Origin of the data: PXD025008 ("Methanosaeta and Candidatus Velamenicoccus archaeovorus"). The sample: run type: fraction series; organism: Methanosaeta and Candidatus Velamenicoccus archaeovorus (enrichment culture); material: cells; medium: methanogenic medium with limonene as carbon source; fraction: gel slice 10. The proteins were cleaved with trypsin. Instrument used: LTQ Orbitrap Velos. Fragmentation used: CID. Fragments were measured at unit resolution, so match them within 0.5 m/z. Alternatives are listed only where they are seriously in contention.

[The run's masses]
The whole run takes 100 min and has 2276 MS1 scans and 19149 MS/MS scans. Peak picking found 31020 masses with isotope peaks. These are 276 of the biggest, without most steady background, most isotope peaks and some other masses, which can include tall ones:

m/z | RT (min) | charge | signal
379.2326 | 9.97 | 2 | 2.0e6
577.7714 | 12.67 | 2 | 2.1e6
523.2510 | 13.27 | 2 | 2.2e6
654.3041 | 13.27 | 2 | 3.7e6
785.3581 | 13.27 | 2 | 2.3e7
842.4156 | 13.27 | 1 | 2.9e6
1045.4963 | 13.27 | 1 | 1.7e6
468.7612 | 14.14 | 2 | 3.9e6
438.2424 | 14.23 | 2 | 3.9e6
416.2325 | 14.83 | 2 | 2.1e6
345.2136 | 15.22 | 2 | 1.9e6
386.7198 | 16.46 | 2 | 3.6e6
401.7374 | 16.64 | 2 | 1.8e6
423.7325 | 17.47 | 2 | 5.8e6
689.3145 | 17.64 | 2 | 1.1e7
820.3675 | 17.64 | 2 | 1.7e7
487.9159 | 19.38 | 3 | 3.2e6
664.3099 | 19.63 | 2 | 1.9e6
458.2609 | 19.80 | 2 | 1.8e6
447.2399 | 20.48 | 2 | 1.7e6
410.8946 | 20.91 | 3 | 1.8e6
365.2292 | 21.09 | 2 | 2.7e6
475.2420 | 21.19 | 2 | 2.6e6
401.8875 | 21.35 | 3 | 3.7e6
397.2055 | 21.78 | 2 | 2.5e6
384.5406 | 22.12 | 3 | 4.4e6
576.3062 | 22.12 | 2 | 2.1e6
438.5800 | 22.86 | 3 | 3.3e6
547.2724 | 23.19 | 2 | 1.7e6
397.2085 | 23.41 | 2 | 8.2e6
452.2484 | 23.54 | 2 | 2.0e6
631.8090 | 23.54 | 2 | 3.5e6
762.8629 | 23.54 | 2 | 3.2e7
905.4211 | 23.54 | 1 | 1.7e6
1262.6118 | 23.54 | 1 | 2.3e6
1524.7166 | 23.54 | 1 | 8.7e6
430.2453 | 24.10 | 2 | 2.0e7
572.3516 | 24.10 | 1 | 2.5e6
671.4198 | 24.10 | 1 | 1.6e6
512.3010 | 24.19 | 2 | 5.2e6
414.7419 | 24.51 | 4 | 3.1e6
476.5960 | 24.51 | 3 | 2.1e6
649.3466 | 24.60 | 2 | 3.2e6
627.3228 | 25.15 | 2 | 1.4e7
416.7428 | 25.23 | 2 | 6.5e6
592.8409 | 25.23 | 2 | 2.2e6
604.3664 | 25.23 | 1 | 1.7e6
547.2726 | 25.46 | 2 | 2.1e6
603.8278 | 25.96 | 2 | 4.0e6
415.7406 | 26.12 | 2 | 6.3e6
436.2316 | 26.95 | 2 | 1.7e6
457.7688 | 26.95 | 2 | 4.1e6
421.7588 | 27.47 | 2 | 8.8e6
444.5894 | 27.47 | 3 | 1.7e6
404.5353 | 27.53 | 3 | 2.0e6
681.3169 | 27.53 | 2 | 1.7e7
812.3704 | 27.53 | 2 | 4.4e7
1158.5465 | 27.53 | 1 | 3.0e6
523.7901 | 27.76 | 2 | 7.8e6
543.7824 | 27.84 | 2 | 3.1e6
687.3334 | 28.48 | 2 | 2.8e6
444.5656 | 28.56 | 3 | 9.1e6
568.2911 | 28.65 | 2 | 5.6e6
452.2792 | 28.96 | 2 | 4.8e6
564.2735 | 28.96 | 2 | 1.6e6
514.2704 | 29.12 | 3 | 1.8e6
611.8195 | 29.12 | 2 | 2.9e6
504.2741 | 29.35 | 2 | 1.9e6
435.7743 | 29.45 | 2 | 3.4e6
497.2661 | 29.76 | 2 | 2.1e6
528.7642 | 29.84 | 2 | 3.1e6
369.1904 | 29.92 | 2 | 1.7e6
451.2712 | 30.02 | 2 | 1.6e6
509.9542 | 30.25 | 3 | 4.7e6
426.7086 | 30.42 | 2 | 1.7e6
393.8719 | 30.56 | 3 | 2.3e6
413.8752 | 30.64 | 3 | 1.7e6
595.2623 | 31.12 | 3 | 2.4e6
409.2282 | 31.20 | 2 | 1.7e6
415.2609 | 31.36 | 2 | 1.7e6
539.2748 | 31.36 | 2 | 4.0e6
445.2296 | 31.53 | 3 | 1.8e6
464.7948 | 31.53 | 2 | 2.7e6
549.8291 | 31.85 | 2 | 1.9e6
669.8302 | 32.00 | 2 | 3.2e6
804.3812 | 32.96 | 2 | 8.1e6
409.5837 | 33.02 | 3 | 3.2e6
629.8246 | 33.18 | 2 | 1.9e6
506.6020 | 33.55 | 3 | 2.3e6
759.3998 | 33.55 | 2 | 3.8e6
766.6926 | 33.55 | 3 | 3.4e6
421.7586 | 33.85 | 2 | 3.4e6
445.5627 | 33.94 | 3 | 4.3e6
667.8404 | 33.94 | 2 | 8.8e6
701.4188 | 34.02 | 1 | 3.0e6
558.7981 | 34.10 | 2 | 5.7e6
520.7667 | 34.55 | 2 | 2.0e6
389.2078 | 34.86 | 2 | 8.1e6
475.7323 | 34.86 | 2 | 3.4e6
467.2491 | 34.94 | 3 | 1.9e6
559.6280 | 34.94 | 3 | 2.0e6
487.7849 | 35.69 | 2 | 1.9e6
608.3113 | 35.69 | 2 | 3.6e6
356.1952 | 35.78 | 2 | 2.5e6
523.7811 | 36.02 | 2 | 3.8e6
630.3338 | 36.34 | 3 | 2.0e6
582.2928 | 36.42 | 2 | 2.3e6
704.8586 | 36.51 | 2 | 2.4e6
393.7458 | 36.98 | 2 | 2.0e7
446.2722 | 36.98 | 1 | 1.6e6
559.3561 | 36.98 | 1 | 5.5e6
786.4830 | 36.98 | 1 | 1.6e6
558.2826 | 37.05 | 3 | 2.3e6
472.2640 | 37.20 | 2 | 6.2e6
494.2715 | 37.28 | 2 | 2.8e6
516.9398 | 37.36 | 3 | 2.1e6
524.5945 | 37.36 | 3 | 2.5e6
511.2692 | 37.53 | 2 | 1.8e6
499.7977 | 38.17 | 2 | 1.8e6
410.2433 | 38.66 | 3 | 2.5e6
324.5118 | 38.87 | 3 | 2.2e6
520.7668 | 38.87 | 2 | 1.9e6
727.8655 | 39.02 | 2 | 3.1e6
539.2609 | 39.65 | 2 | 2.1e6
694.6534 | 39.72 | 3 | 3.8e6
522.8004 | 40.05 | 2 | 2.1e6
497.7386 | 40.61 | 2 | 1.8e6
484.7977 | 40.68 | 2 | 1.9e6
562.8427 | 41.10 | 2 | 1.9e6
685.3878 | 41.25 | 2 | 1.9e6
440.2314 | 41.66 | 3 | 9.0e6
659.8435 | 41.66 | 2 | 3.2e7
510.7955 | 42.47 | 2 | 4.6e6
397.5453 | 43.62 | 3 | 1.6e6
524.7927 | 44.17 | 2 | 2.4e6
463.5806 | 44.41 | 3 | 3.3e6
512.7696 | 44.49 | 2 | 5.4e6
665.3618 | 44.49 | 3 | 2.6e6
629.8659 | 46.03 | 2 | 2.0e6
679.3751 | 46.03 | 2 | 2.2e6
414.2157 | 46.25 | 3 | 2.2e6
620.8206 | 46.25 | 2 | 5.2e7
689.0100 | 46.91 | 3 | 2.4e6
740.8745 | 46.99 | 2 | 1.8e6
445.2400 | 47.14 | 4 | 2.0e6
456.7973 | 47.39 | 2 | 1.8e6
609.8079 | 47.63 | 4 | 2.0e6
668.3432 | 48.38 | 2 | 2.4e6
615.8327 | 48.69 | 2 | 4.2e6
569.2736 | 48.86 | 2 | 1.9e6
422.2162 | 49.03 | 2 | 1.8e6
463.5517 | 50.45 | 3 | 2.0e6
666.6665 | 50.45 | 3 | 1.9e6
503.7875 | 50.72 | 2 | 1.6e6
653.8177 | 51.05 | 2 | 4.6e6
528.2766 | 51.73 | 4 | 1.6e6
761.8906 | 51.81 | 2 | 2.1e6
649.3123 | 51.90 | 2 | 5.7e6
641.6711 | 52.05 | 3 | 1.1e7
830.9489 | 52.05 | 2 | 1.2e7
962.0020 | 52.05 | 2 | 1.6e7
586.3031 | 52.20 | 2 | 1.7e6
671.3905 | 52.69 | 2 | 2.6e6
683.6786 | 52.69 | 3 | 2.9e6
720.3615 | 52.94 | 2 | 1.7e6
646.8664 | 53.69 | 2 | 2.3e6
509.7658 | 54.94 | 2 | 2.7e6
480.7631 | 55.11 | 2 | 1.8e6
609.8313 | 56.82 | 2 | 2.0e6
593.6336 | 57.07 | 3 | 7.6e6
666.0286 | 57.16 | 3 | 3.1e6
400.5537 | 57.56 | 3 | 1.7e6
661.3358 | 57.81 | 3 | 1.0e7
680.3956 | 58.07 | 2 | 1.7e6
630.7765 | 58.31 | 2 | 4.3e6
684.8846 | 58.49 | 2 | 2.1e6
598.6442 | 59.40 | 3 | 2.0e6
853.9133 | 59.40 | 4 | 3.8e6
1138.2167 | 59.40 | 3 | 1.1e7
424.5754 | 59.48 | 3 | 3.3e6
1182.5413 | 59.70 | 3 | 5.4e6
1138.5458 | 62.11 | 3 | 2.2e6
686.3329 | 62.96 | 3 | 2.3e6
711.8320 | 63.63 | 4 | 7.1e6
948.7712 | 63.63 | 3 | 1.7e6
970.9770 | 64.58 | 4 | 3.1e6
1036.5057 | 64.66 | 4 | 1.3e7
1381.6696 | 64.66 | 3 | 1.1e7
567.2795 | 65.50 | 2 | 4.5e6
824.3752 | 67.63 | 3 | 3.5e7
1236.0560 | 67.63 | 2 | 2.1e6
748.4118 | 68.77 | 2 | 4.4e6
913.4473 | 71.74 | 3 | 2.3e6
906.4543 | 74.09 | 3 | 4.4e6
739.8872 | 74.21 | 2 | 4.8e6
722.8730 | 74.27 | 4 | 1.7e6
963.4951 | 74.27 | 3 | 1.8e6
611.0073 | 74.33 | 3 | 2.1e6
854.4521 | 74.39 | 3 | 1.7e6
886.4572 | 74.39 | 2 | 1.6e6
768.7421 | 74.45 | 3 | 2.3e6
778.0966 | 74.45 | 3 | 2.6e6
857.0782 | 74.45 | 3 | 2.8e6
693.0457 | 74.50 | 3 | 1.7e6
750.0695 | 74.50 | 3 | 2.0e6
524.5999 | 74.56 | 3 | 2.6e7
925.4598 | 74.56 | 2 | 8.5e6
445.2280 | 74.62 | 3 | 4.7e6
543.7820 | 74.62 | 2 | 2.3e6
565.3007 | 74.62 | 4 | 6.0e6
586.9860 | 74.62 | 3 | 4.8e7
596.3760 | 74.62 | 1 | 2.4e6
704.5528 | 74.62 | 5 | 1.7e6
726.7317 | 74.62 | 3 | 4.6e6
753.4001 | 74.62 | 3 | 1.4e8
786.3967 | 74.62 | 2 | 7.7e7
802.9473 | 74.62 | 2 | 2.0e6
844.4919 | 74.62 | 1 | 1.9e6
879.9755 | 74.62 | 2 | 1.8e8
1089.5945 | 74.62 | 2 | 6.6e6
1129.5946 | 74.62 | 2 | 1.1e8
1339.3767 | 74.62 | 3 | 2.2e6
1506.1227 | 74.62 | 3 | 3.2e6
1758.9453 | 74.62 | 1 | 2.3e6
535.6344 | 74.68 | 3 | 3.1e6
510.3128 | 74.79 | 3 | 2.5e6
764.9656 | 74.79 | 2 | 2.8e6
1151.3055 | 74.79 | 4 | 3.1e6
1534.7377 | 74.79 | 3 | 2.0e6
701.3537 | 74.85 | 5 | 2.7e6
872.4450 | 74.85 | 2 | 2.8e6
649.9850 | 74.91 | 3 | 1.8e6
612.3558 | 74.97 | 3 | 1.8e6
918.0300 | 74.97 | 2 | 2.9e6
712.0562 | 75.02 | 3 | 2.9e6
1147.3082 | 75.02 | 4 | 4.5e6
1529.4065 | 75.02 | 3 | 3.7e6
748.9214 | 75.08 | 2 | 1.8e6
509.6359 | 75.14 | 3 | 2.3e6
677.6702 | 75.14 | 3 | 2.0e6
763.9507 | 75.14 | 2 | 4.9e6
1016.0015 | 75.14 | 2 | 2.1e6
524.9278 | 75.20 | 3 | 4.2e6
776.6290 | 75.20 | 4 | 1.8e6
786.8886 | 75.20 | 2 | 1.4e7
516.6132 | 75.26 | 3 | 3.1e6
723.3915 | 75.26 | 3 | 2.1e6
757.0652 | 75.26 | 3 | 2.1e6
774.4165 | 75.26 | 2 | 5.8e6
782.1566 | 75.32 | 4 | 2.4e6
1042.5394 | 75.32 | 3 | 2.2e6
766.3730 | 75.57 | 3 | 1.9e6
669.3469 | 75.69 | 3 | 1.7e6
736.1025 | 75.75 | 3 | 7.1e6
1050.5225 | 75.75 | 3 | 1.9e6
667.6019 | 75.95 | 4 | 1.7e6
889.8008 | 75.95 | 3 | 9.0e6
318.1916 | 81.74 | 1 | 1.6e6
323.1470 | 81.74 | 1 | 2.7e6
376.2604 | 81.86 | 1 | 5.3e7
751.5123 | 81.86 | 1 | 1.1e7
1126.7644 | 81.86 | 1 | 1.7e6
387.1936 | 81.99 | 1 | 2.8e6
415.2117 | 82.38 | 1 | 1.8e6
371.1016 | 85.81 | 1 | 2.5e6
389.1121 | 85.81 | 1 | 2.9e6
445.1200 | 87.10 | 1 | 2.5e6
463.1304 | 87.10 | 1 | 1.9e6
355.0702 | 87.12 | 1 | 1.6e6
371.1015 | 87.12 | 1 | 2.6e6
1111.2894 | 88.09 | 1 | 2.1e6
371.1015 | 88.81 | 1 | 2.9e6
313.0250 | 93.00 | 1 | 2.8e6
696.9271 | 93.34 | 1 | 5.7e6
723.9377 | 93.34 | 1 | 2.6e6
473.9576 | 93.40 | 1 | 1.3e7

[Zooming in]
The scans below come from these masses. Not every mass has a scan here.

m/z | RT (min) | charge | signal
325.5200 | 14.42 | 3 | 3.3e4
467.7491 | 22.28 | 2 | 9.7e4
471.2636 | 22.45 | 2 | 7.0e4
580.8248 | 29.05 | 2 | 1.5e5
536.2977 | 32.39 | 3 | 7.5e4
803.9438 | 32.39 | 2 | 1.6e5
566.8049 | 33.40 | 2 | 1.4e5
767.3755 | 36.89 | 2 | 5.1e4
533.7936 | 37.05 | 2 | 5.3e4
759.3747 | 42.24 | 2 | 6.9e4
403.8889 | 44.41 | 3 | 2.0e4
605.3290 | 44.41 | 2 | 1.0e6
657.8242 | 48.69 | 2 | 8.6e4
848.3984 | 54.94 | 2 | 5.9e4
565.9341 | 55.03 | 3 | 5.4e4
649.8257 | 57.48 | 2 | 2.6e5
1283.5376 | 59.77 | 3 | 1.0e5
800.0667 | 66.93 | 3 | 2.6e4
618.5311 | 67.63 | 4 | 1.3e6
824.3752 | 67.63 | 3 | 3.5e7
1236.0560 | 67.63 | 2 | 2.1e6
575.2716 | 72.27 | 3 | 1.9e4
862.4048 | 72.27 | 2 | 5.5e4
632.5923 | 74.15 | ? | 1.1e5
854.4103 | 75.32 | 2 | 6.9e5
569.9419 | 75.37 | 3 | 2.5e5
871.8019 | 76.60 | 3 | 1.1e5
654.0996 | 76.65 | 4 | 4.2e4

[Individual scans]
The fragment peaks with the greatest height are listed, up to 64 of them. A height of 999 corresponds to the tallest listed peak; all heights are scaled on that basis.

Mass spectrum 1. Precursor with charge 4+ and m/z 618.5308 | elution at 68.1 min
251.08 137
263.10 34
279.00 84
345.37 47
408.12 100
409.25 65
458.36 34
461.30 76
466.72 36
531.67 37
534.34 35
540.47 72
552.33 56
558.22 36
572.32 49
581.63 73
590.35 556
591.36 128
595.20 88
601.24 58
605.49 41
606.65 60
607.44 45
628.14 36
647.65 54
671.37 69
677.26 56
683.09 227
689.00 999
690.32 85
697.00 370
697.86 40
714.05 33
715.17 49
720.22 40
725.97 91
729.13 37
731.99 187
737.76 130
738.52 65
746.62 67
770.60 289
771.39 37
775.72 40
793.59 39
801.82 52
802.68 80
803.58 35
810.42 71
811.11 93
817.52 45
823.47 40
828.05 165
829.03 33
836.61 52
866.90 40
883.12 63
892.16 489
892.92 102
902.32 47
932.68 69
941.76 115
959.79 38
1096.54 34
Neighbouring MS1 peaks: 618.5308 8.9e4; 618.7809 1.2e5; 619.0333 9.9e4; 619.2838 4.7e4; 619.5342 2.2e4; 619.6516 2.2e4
Peak annotations: 461.30 = y4; 590.35 = y5; 817.52 = y7; 689.00 = y17+++; 731.99 = y18+++; 279.00 = b2; 408.12 = b3; 697.00 = b11++; 770.60 = b12++; 828.05 = b13++; 892.16 = b14++; 941.76 = b15++; 572.32 = y5-H2O; 251.08 = a2; 591.36 = y5 13C
Ranked matches:
- DYEPLYHPDYVFDQVEQADK: almost certain, 99%

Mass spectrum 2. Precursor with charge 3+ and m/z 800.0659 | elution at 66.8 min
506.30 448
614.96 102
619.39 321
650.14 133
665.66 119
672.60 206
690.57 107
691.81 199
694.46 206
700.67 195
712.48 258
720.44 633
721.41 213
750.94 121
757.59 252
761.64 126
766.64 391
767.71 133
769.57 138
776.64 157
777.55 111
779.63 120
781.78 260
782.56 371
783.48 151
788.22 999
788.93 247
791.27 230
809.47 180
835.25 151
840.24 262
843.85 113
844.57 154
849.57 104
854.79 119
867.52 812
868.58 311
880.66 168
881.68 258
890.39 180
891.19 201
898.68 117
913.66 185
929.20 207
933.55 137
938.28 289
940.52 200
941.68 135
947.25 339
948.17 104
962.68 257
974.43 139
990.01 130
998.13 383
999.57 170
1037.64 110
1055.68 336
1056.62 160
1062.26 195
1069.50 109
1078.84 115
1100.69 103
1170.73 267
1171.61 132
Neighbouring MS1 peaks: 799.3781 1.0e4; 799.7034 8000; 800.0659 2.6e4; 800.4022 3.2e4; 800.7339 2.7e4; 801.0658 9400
Peak annotations: 506.30 = y4; 619.39 = y5; 720.44 = y6; 867.52 = y7; 1055.68 = y9; 650.14 = y11++; 750.94 = y13++; 843.85 = y15++; 1078.84 = y19++; 712.48 = b6; 769.57 = b7; 999.57 = b9; 1100.69 = b10; 614.96 = b11++; 672.60 = b12++; 766.64 = b14++; 840.24 = b15++; 890.39 = b16++; 947.25 = b17++; 1062.26 = b19++; 694.46 = b6-H2O; 721.41 = y6 13C; 868.58 = y7 13C; 1056.62 = y9 13C
Ranked matches:
- ELKIDIGETTQDGMFTLTETR: almost certain, 99%

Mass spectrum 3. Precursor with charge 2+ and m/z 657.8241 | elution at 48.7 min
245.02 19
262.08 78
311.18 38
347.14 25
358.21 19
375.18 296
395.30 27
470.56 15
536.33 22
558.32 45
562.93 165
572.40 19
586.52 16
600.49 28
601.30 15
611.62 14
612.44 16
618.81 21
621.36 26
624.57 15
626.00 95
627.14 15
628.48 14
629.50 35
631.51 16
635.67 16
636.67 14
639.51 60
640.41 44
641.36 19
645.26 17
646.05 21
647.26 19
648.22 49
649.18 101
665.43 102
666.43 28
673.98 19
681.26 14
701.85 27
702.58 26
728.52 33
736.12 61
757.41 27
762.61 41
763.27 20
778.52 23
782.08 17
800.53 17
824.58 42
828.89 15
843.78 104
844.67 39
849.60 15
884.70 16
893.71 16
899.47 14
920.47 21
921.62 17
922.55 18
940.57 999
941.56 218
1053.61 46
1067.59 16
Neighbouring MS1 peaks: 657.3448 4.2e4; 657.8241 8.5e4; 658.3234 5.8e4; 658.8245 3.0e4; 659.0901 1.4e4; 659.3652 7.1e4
Peak annotations: 395.30 = y3; 558.32 = y4; 728.52 = y6; 940.57 = y8; 1053.61 = y9; 262.08 = b2; 375.18 = b3; 757.41 = b7; 920.47 = b8; 347.14 = a3; 649.18 = precursor-H2O++; 941.56 = y8 13C
Ranked matches:
- M[+15.9949]NIPDGLYFTK: almost certain, 99%

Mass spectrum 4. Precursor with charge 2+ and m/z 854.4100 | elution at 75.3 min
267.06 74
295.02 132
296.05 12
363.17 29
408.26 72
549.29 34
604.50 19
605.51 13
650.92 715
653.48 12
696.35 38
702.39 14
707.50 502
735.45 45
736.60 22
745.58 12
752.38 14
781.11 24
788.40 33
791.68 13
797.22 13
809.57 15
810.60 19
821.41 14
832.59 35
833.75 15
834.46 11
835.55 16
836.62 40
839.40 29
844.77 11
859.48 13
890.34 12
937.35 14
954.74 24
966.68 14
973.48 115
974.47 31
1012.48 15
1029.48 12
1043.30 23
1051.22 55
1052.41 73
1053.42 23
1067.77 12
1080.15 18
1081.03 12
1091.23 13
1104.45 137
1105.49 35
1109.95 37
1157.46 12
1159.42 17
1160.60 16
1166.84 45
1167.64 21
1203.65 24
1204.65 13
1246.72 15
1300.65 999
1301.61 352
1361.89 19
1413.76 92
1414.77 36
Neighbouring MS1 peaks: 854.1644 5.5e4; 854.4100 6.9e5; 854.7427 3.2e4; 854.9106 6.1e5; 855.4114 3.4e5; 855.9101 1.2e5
Peak annotations: 549.29 = y5; 696.35 = y6; 973.48 = y8; 1104.45 = y9; 1203.65 = y10; 1300.65 = y11; 650.92 = y11++; 1413.76 = y12; 707.50 = y12++; 781.11 = y13++; 295.02 = b2; 408.26 = b3; 735.45 = b6; 1012.48 = b8; 832.59 = b7-NH3; 267.06 = a2; 736.60 = b6 13C; 833.75 = b7-NH3 13C; 974.47 = y8 13C; 1105.49 = y9 13C; 1204.65 = y10 13C; 1301.61 = y11 13C
Ranked matches:
- FFLPVMNYFSDAEK: almost certain, 99%

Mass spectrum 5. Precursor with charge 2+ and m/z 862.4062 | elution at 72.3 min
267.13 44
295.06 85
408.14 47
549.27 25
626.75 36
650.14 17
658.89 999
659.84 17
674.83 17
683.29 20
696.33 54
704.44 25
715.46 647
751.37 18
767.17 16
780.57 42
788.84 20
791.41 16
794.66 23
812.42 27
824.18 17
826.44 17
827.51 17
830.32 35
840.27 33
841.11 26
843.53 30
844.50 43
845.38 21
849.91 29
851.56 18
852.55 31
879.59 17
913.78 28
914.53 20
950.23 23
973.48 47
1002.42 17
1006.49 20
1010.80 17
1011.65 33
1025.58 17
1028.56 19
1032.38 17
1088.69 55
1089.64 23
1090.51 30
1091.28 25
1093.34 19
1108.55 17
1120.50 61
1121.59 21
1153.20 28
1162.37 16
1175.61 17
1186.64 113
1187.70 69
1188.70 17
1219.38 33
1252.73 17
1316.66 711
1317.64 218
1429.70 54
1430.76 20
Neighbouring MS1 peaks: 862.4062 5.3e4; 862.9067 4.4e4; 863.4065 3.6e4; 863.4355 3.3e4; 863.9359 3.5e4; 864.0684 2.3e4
Compared with scan 4, the neutral mass is about 15.99 Da heavier. Shared peaks include that scan's b2, b3, y5, y6 and y8. Shifted by that mass, divided by the ion's charge: that scan's b6 to 751.37, b8 to 1028.56, y9 to 1120.50, y11 to 1316.66, y11++ to 658.89.
Peak annotations: 549.27 = y5; 696.33 = y6; 973.48 = y8; 1120.50 = y9; 1316.66 = y11; 658.89 = y11++; 1429.70 = y12; 715.46 = y12++; 788.84 = y13++; 295.06 = b2; 408.14 = b3; 751.37 = b6; 1028.56 = b8; 1175.61 = b9; 267.13 = a2; 1121.59 = y9 13C; 1317.64 = y11 13C
Ranked matches:
- FFLPVM[+15.9949]NYFSDAEK: almost certain, 99%

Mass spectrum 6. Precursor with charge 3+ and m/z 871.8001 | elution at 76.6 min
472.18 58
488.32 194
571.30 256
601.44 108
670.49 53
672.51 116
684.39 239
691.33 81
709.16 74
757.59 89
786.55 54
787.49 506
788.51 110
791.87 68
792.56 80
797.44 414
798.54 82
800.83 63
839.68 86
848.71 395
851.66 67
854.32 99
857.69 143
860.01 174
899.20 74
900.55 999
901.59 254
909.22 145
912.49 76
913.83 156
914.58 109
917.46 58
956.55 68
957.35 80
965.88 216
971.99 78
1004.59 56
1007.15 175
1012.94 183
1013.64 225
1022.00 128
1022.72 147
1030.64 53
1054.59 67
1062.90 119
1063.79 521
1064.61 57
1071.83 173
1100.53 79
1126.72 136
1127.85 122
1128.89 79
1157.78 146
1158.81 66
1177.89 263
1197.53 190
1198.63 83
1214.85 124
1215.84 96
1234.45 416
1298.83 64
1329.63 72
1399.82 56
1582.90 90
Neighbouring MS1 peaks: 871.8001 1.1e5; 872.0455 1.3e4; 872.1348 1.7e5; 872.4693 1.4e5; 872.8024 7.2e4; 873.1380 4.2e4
Peak annotations: 488.32 = y4; 601.44 = y5; 672.51 = y6; 787.49 = y7; 900.55 = y8; 1013.64 = y9; 1100.53 = y10; 1157.78 = y11; 1214.85 = y12; 709.16 = y14++; 851.66 = y17++; 909.22 = y18++; 965.88 = y19++; 1022.00 = y20++; 1071.83 = y21++; 472.18 = b5; 571.30 = b6; 684.39 = b7; 797.44 = b8; 912.49 = b9; 1126.72 = b11; 1197.53 = b12; 757.59 = b16++; 800.83 = b17++; 857.69 = b18++; 1007.15 = b21++; 1063.79 = b22++; 1177.89 = b24++; 1234.45 = b25++; 956.55 = y19-H2O++; 691.33 = b14-H2O++; 791.87 = b17-H2O++; 848.71 = b18-H2O++; 1054.59 = b22-H2O++; 788.51 = y7 13C; 798.54 = b8 13C; 901.59 = y8 13C; 1127.85 = b11 13C; 1158.81 = y11 13C; 1198.63 = b12 13C; 1215.84 = y12 13C
Ranked matches:
- AGDEVVLLDDVATTGGSLIDAIEVLK: almost certain, 99%

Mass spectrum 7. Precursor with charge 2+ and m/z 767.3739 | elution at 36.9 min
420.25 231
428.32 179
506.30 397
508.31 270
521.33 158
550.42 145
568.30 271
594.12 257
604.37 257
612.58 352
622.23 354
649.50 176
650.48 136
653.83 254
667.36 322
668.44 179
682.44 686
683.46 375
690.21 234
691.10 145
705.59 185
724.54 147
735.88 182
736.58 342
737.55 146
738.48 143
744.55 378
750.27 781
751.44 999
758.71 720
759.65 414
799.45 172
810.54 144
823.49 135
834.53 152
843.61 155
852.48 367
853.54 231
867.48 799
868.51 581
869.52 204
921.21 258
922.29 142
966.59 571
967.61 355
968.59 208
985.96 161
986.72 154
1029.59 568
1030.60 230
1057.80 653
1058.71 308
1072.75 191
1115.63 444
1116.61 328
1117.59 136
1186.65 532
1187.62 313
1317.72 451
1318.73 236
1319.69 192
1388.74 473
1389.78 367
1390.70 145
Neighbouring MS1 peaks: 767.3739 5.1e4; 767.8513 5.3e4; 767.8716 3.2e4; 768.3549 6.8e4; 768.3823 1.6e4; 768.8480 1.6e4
Peak annotations: 682.44 = y5; 810.54 = y6; 867.48 = y7; 966.59 = y8; 612.58 = y11++; 568.30 = b5; 667.36 = b6; 724.54 = b7; 852.48 = b8; 420.25 = y3-H2O; 550.42 = b5-H2O; 834.53 = b8-H2O; 758.71 = precursor-H2O++; 668.44 = b6 13C; 683.46 = y5 13C; 853.54 = b8 13C; 967.61 = y8 13C
Ranked matches:
- FYTGVVGQPM[+15.9949]YQK: highly likely, 90%

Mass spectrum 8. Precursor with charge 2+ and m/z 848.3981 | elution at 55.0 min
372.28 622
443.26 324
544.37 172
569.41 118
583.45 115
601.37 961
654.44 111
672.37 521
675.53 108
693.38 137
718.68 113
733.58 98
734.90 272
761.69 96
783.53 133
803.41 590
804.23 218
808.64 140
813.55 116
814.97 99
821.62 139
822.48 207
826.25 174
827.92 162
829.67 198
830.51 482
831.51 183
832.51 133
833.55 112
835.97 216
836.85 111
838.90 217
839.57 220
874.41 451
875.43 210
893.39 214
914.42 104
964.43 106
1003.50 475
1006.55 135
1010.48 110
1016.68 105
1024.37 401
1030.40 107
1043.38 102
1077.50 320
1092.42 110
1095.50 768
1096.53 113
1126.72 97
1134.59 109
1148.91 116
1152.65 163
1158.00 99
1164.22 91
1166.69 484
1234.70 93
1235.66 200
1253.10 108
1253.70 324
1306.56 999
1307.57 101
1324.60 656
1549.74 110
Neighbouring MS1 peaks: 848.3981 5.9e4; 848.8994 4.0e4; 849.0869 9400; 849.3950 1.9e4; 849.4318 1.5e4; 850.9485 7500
Peak annotations: 372.28 = y4; 443.26 = y5; 544.37 = y6; 601.37 = y7; 672.37 = y8; 803.41 = y9; 874.41 = y10; 1003.50 = y11; 1166.69 = y12; 693.38 = b6; 822.48 = b7; 893.39 = b8; 1024.37 = b9; 1095.50 = b10; 1152.65 = b11; 1253.70 = b12; 1324.60 = b13; 1549.74 = b16; 1077.50 = b10-H2O; 1134.59 = b11-H2O; 1306.56 = b13-H2O; 839.57 = precursor-H2O++; 804.23 = y9 13C; 1096.53 = b10 13C; 1307.57 = b13-H2O 13C
Ranked matches:
- TAEDLYEAMAGTAPGAK: almost certain, 99%

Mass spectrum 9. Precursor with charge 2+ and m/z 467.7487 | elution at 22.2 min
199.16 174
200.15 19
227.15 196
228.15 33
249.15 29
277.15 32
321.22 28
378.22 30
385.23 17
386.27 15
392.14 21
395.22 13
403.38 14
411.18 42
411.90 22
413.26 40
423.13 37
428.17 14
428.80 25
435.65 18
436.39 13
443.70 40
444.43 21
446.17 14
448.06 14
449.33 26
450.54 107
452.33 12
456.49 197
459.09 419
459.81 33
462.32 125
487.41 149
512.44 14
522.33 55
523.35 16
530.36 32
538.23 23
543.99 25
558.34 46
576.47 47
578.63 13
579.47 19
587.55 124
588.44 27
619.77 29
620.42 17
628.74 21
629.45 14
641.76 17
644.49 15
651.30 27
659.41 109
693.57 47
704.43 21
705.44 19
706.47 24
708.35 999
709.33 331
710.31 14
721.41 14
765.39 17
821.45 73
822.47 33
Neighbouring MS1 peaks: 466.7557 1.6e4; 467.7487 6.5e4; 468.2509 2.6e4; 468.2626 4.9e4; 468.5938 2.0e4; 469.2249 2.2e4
Peak annotations: 423.13 = y3; 522.33 = y4; 651.30 = y5; 708.35 = y6; 821.45 = y7; 227.15 = b2; 413.26 = b4; 659.41 = b6; 199.16 = a2; 459.09 = precursor-H2O++; 523.35 = y4 13C; 709.33 = y6 13C; 822.47 = y7 13C
Ranked matches:
- ILGEVM[+15.9949]EK: almost certain, 99%

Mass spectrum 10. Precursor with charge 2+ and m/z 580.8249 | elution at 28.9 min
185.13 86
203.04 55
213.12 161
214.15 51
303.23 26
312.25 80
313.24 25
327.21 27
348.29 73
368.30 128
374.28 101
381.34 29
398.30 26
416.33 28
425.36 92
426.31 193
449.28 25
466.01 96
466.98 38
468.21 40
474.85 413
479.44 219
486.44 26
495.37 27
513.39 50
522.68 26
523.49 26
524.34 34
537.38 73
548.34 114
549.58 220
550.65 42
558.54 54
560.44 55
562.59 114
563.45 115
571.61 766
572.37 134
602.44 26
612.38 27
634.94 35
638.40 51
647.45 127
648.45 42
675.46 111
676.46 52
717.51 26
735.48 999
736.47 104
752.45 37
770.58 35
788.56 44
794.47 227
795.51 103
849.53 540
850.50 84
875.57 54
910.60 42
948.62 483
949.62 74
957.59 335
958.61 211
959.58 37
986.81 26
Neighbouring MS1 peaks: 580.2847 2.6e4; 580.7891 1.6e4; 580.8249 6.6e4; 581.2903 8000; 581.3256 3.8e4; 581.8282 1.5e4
Peak annotations: 303.23 = y2; 374.28 = y3; 537.38 = y4; 638.40 = y5; 735.48 = y6; 368.30 = y6++; 849.53 = y7; 425.36 = y7++; 948.62 = y8; 474.85 = y8++; 524.34 = y9++; 213.12 = b2; 312.25 = b3; 426.31 = b4; 523.49 = b5; 717.51 = y6-H2O; 466.01 = y8-H2O++; 185.13 = a2; 398.30 = a4; 495.37 = a5; 571.61 = precursor-H2O++; 736.47 = y6 13C; 850.50 = y7 13C; 949.62 = y8 13C
Ranked matches:
- LVVNPTYAQR: almost certain, 99%

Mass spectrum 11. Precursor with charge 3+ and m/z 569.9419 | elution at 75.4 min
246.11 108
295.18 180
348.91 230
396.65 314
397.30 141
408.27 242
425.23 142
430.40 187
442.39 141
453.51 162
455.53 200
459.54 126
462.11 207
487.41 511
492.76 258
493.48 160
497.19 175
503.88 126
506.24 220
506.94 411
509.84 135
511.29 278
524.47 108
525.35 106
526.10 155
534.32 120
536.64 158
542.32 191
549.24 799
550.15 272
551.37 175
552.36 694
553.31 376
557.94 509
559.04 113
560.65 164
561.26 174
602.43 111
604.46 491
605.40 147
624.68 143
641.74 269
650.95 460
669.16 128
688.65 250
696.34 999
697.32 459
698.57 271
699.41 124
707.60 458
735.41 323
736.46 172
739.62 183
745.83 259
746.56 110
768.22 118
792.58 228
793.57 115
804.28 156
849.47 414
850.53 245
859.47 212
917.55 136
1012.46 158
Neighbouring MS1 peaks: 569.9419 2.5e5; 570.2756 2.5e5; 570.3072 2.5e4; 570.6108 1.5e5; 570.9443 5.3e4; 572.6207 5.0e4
Same neutral mass as scan 4, at another charge and at about the same time. The peaks in common include scan 4's b2, b3, b6, b8, y5, y6, y11++ and y12++.
Peak annotations: 462.11 = y4; 549.24 = y5; 696.34 = y6; 348.91 = y6++; 859.47 = y7; 430.40 = y7++; 487.41 = y8++; 602.43 = y10++; 650.95 = y11++; 707.60 = y12++; 295.18 = b2; 408.27 = b3; 604.46 = b5; 735.41 = b6; 849.47 = b7; 425.23 = b7++; 1012.46 = b8; 506.94 = b8++; 550.15 = y5 13C; 605.40 = b5 13C; 697.32 = y6 13C; 736.46 = b6 13C; 850.53 = b7 13C
Ranked matches:
- FFLPVMNYFSDAEK: almost certain, 99%

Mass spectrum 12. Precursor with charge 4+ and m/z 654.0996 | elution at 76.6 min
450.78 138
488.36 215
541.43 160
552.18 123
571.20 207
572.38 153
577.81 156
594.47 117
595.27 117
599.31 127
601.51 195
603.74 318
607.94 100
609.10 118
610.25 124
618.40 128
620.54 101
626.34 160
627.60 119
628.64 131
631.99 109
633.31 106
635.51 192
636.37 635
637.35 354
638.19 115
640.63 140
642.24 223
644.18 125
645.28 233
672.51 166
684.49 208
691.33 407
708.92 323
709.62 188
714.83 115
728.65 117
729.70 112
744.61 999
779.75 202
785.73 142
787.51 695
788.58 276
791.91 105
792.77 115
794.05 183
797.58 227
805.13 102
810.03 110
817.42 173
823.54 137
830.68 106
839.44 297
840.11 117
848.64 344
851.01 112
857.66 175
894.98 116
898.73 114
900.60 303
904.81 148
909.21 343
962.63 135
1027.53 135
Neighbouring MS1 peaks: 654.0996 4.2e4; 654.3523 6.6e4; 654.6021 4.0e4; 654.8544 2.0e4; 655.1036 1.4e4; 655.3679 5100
Same neutral mass as scan 6, in a different charge state and at about the same time. Recurring here: that scan's b18++, y4, y5, y6, y7, y8, y14++ and y18++.
Peak annotations: 488.36 = y4; 601.51 = y5; 672.51 = y6; 787.51 = y7; 900.60 = y8; 708.92 = y14++; 744.61 = y15++; 794.05 = y16++; 909.21 = y18++; 571.20 = b6; 684.49 = b7; 797.58 = b8; 1027.53 = b10; 857.66 = b18++; 691.33 = b14-H2O++; 848.64 = b18-H2O++; 788.58 = y7 13C
Ranked matches:
- AGDEVVLLDDVATTGGSLIDAIEVLK: almost certain, 99%

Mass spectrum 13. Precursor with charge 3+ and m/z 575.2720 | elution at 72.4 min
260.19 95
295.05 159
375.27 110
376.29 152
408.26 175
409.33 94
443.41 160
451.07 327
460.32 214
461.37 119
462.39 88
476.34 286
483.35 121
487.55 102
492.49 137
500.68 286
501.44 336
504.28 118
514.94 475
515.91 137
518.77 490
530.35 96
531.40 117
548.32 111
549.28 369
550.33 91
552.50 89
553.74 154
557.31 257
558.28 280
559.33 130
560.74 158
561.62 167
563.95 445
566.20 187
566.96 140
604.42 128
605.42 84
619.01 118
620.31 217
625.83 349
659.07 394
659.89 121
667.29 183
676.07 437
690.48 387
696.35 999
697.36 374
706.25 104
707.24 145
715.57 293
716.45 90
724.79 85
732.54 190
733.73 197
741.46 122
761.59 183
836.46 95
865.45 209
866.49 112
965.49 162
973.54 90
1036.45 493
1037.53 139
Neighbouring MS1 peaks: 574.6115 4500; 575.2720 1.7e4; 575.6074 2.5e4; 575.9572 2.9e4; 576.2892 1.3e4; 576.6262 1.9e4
The same neutral mass as scan 5, in a different charge state and at about the same time. Recurring here: scan 5's b2, b3, y5, y6, y8, y11++ and y12++.
Peak annotations: 549.28 = y5; 696.35 = y6; 973.54 = y8; 487.55 = y8++; 560.74 = y9++; 659.07 = y11++; 715.57 = y12++; 295.05 = b2; 408.26 = b3; 604.42 = b5; 865.45 = b7; 514.94 = b8++; 724.79 = b12++; 550.33 = y5 13C; 697.36 = y6 13C; 866.49 = b7 13C
Ranked matches:
- FFLPVM[+15.9949]NYFSDAEK: almost certain, 99%

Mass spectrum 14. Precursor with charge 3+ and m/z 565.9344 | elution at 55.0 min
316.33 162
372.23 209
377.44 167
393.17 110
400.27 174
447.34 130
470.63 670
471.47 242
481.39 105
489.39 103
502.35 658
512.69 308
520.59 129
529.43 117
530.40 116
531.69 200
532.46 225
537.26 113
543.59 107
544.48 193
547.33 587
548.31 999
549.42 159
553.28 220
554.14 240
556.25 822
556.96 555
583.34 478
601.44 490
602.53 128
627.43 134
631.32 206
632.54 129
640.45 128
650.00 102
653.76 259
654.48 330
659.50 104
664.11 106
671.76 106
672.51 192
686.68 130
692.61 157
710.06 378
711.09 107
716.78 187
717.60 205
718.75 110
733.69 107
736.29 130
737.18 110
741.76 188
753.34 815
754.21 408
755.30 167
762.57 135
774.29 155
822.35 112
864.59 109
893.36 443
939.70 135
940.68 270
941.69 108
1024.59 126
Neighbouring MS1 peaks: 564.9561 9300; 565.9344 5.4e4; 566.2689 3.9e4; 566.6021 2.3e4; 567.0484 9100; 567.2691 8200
Same neutral mass as scan 8, at another charge and at about the same time. Shared peaks include that scan's b7, b8, b9, y4, y6, y7 and y8.
Peak annotations: 372.23 = y4; 544.48 = y6; 601.44 = y7; 672.51 = y8; 502.35 = y11++; 640.45 = y13++; 762.57 = y15++; 822.35 = b7; 893.36 = b8; 447.34 = b8++; 1024.59 = b9; 512.69 = b9++; 548.31 = b10++; 627.43 = b12++; 602.53 = y7 13C
Ranked matches:
- TAEDLYEAMAGTAPGAK: almost certain, 99%

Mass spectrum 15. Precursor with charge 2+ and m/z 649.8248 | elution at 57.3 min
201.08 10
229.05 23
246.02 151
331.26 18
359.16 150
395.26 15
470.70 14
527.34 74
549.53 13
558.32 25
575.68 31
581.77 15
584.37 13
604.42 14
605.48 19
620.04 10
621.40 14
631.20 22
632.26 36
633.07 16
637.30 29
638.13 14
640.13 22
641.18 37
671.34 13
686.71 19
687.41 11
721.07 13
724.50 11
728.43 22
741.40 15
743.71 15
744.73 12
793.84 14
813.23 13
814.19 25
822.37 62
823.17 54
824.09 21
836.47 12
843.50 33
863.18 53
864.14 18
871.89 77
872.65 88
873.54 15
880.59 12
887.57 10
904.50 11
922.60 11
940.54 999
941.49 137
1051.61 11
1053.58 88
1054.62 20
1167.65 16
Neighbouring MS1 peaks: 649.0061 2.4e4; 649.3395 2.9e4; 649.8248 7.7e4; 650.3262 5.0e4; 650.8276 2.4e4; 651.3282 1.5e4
Against scan 3, the neutral mass is about 16.00 Da lighter. The peaks in common include scan 3's y4, y6, y8 and y9. Shifted by that mass: scan 3's b2 to 246.02, b3 to 359.16.
Peak annotations: 558.32 = y4; 728.43 = y6; 843.50 = y7; 940.54 = y8; 1053.58 = y9; 527.34 = y9++; 246.02 = b2; 359.16 = b3; 229.05 = b2-NH3; 941.49 = y8 13C; 1054.62 = y9 13C
Ranked matches:
- MNIPDGLYFTK: almost certain, 99%

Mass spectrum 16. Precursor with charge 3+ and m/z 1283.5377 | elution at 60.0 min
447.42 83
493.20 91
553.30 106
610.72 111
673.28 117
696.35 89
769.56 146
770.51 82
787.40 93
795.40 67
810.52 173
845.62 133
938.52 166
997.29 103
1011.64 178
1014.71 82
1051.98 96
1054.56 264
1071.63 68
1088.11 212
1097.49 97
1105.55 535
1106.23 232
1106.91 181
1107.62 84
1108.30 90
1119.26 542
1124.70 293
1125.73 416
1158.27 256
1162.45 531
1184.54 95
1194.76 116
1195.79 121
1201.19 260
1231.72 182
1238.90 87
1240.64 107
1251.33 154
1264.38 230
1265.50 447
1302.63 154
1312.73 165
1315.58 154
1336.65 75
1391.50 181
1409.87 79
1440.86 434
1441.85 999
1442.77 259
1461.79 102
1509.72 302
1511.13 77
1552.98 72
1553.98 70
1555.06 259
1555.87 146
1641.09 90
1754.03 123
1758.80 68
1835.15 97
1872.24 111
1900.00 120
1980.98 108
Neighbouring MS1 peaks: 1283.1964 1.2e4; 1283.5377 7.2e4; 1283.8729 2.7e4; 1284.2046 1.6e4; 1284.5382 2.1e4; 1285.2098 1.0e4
Peak annotations: no assignments
Ranked matches: none found

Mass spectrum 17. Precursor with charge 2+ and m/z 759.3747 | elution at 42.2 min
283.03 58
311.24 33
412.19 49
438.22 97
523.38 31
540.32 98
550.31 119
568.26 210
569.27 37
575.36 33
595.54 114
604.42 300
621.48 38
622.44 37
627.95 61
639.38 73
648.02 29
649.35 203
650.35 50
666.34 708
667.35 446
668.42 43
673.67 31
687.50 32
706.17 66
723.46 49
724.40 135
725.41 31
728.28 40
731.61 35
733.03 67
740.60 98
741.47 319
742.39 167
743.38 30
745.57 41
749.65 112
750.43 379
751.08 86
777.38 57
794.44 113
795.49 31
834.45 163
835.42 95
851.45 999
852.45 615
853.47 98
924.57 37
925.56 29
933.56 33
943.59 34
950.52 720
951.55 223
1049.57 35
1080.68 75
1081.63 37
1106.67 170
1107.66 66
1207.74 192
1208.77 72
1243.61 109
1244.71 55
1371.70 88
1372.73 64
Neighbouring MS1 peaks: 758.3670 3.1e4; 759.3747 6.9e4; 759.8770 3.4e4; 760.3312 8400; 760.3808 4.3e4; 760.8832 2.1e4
Against scan 7, this peptide measures about 16.00 Da lighter. The peaks in common include scan 7's b5 and b7. Shifted by that mass, divided by the ion's charge: that scan's y5 to 666.34, y6 to 794.44, y7 to 851.45, y8 to 950.52, y11++ to 604.42.
Peak annotations: 438.22 = y3; 569.27 = y4; 666.34 = y5; 794.44 = y6; 851.45 = y7; 950.52 = y8; 1049.57 = y9; 1106.67 = y10; 1207.74 = y11; 604.42 = y11++; 311.24 = b2; 412.19 = b3; 568.26 = b5; 724.40 = b7; 1080.68 = b10; 1243.61 = b11; 1371.70 = b12; 777.38 = y6-NH3; 933.56 = y8-NH3; 595.54 = y11-H2O++; 550.31 = b5-H2O; 540.32 = a5; 639.38 = a6; 649.35 = b6-H2O or y5-NH3; 834.45 = b8-H2O or y7-NH3; 750.43 = precursor-H2O++; 725.41 = b7 13C; 795.49 = y6 13C; 951.55 = y8 13C; 1081.63 = b10 13C; 1107.66 = y10 13C; 1208.77 = y11 13C; 1244.71 = b11 13C; 1372.73 = b12 13C
Ranked matches:
- FYTGVVGQPMYQK: almost certain, 99%

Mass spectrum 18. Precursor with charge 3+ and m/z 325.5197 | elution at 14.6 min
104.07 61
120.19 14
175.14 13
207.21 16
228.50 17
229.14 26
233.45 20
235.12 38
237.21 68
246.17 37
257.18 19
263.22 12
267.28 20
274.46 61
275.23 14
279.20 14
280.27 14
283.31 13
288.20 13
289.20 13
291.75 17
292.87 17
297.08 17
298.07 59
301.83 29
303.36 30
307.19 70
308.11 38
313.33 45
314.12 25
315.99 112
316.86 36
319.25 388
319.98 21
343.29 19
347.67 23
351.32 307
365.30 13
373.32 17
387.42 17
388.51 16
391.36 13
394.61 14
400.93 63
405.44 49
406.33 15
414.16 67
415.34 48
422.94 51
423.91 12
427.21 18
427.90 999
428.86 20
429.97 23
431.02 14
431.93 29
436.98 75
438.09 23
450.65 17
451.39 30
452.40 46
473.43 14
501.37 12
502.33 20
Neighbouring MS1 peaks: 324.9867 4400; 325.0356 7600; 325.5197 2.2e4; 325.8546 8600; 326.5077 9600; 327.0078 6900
Peak annotations: no assignments
Ranked matches: none found

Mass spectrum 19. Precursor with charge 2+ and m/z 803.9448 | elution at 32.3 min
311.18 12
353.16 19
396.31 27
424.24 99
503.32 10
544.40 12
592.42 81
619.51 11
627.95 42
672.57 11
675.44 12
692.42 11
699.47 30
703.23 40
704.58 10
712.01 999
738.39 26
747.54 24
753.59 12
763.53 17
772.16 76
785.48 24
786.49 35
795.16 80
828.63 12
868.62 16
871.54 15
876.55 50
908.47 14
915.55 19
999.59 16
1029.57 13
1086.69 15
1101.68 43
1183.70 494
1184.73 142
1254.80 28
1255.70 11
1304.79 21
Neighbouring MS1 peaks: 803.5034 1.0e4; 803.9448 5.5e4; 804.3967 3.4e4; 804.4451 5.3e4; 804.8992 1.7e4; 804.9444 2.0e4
Peak annotations: 699.47 = y7; 1183.70 = y12; 592.42 = y12++; 1254.80 = y13; 627.95 = y13++; 712.01 = y15++; 747.54 = y16++; 424.24 = b5; 692.42 = b8; 1304.79 = b14; 738.39 = y16-H2O++; 396.31 = a5; 795.16 = precursor-H2O++; 1184.73 = y12 13C; 1255.70 = y13 13C
Ranked matches:
- IAPAAPGNSEPVTVGVK: almost certain, 99%

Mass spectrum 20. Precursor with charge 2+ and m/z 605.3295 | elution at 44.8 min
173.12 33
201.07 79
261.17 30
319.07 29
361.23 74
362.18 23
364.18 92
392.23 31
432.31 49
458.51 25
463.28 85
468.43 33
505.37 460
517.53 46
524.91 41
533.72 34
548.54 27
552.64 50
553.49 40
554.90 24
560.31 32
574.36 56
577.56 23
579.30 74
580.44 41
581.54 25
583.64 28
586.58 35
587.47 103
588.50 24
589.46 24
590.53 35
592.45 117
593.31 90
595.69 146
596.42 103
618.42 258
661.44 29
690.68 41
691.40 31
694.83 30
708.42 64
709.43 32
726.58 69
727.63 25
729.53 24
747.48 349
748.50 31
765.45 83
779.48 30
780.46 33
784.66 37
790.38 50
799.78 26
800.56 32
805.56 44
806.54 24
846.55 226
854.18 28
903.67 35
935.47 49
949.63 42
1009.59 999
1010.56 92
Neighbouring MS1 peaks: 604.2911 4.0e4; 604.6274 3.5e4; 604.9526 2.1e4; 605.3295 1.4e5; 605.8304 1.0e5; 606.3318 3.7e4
Peak annotations: 261.17 = y2; 618.42 = y5; 747.48 = y6; 846.55 = y7; 1009.59 = y8; 505.37 = y8++; 554.90 = y9++; 364.18 = b3; 463.28 = b4; 592.45 = b5; 949.63 = b8; 729.53 = y6-H2O; 574.36 = b5-H2O; 173.12 = a2; 661.44 = a6; 596.42 = precursor-H2O++; 748.50 = y6 13C; 1010.56 = y8 13C
Ranked matches:
- TVYVEPFINK: almost certain, 99%

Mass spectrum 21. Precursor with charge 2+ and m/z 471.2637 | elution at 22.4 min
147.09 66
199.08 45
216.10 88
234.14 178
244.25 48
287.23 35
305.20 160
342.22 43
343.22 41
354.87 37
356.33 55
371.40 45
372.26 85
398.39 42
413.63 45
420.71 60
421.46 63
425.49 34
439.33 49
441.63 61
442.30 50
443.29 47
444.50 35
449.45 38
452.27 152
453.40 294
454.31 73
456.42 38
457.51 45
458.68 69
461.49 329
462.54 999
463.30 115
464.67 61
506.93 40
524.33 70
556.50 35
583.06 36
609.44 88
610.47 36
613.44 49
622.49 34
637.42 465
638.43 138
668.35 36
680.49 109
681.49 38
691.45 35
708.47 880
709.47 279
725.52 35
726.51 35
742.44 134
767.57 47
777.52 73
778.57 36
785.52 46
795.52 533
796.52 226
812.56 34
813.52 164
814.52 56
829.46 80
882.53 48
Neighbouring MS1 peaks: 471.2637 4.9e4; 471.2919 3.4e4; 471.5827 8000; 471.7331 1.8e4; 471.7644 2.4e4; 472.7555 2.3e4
Peak annotations: 147.09 = y1; 234.14 = y2; 305.20 = y3; 622.49 = y6; 785.52 = y7; 524.33 = b4; 637.42 = b5; 708.47 = b6; 795.52 = b7; 216.10 = y2-H2O; 287.23 = y3-H2O; 691.45 = b6-NH3; 777.52 = b7-H2O; 439.33 = a3; 609.44 = a5; 680.49 = a6; 462.54 = precursor-H2O++; 638.43 = b5 13C; 709.47 = b6 13C; 796.52 = b7 13C
Ranked matches:
- RYFGIASK: almost certain, 99%

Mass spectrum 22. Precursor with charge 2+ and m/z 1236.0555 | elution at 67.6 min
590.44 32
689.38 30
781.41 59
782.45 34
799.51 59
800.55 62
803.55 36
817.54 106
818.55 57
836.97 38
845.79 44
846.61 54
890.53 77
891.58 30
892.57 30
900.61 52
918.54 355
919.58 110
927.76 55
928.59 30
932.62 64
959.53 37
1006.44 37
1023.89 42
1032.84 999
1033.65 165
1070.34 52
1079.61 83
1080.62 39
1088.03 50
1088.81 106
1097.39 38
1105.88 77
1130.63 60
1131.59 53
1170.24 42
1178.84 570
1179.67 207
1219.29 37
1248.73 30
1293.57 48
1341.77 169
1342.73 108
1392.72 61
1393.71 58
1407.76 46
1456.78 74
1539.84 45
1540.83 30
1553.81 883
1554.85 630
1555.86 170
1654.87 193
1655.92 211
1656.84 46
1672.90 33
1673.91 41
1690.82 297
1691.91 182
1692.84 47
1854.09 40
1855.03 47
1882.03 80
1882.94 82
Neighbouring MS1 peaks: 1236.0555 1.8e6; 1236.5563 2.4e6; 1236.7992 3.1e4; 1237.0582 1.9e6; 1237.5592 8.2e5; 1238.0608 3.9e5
Peak annotations: 689.38 = y6; 817.54 = y7; 932.62 = y8; 1079.61 = y9; 1341.77 = y11; 1456.78 = y12; 1553.81 = y13; 1690.82 = y14; 927.76 = y15++; 1032.84 = y17++; 781.41 = b6; 918.54 = b7; 1130.63 = b9; 1293.57 = b10; 1392.72 = b11; 1539.84 = b12; 1654.87 = b13; 1882.03 = b15; 799.51 = y7-H2O; 800.55 = y7-NH3; 1672.90 = y14-H2O; 1673.91 = y14-NH3; 900.61 = b7-H2O; 890.53 = a7; 1178.84 = y10 or y19++; 782.45 = b6 13C; 818.55 = y7 13C; 919.58 = b7 13C; 1080.62 = y9 13C; 1131.59 = b9 13C; 1342.73 = y11 13C; 1393.71 = b11 13C; 1540.83 = b12 13C; 1554.85 = y13 13C; 1655.92 = b13 13C; 1691.91 = y14 13C; 1882.94 = b15 13C
Ranked matches:
- DYEPLYHPDYVFDQVEQADK: almost certain, 99%

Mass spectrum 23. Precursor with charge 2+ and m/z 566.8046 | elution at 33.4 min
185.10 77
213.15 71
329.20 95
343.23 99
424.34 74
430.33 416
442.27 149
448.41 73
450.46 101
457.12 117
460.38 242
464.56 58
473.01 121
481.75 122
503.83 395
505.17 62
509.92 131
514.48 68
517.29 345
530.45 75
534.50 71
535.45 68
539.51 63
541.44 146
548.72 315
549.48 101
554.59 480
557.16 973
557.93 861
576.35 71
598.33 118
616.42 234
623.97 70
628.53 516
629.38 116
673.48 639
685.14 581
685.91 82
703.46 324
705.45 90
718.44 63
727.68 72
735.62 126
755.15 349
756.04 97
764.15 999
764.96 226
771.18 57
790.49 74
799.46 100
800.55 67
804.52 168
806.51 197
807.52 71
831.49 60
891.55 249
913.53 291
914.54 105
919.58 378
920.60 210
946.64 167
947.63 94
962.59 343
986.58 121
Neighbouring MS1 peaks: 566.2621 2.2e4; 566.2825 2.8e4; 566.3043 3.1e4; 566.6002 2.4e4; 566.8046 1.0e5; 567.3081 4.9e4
Peak annotations: 343.23 = y3; 430.33 = y4; 673.48 = y7; 804.52 = y8; 891.55 = y9; 962.59 = y10; 481.75 = y10++; 329.20 = b4; 460.38 = b5; 703.46 = b8; 790.49 = b9; 986.58 = b11; 473.01 = y10-H2O++; 442.27 = b5-H2O; 598.33 = b7-H2O; 517.29 = b6 or y5; 616.42 = y6 or b7
Ranked matches:
- GIASMGVSSPVK: almost certain, 99%

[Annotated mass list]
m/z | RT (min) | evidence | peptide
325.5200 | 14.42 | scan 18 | not assigned
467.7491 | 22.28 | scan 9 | ILGEVM[+15.9949]EK
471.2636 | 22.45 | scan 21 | RYFGIASK
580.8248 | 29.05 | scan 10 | LVVNPTYAQR
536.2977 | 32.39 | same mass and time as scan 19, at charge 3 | IAPAAPGNSEPVTVGVK
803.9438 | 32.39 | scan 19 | IAPAAPGNSEPVTVGVK
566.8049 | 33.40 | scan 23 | GIASMGVSSPVK
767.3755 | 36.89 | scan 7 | FYTGVVGQPM[+15.9949]YQK
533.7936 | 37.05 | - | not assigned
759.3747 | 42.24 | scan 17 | FYTGVVGQPMYQK
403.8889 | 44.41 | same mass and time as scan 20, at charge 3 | TVYVEPFINK
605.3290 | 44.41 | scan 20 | TVYVEPFINK
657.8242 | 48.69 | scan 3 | M[+15.9949]NIPDGLYFTK
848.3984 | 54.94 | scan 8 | TAEDLYEAMAGTAPGAK
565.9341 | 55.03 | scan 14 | TAEDLYEAMAGTAPGAK
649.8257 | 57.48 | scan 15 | MNIPDGLYFTK
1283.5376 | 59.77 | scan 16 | not assigned
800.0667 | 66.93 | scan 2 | ELKIDIGETTQDGMFTLTETR
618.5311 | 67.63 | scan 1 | DYEPLYHPDYVFDQVEQADK
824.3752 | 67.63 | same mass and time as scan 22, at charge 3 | DYEPLYHPDYVFDQVEQADK
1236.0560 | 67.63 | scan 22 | DYEPLYHPDYVFDQVEQADK
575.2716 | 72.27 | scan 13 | FFLPVM[+15.9949]NYFSDAEK
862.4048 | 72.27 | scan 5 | FFLPVM[+15.9949]NYFSDAEK
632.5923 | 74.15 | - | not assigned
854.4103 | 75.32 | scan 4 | FFLPVMNYFSDAEK
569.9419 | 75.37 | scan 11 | FFLPVMNYFSDAEK
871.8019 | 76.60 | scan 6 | AGDEVVLLDDVATTGGSLIDAIEVLK
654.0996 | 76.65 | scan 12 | AGDEVVLLDDVATTGGSLIDAIEVLK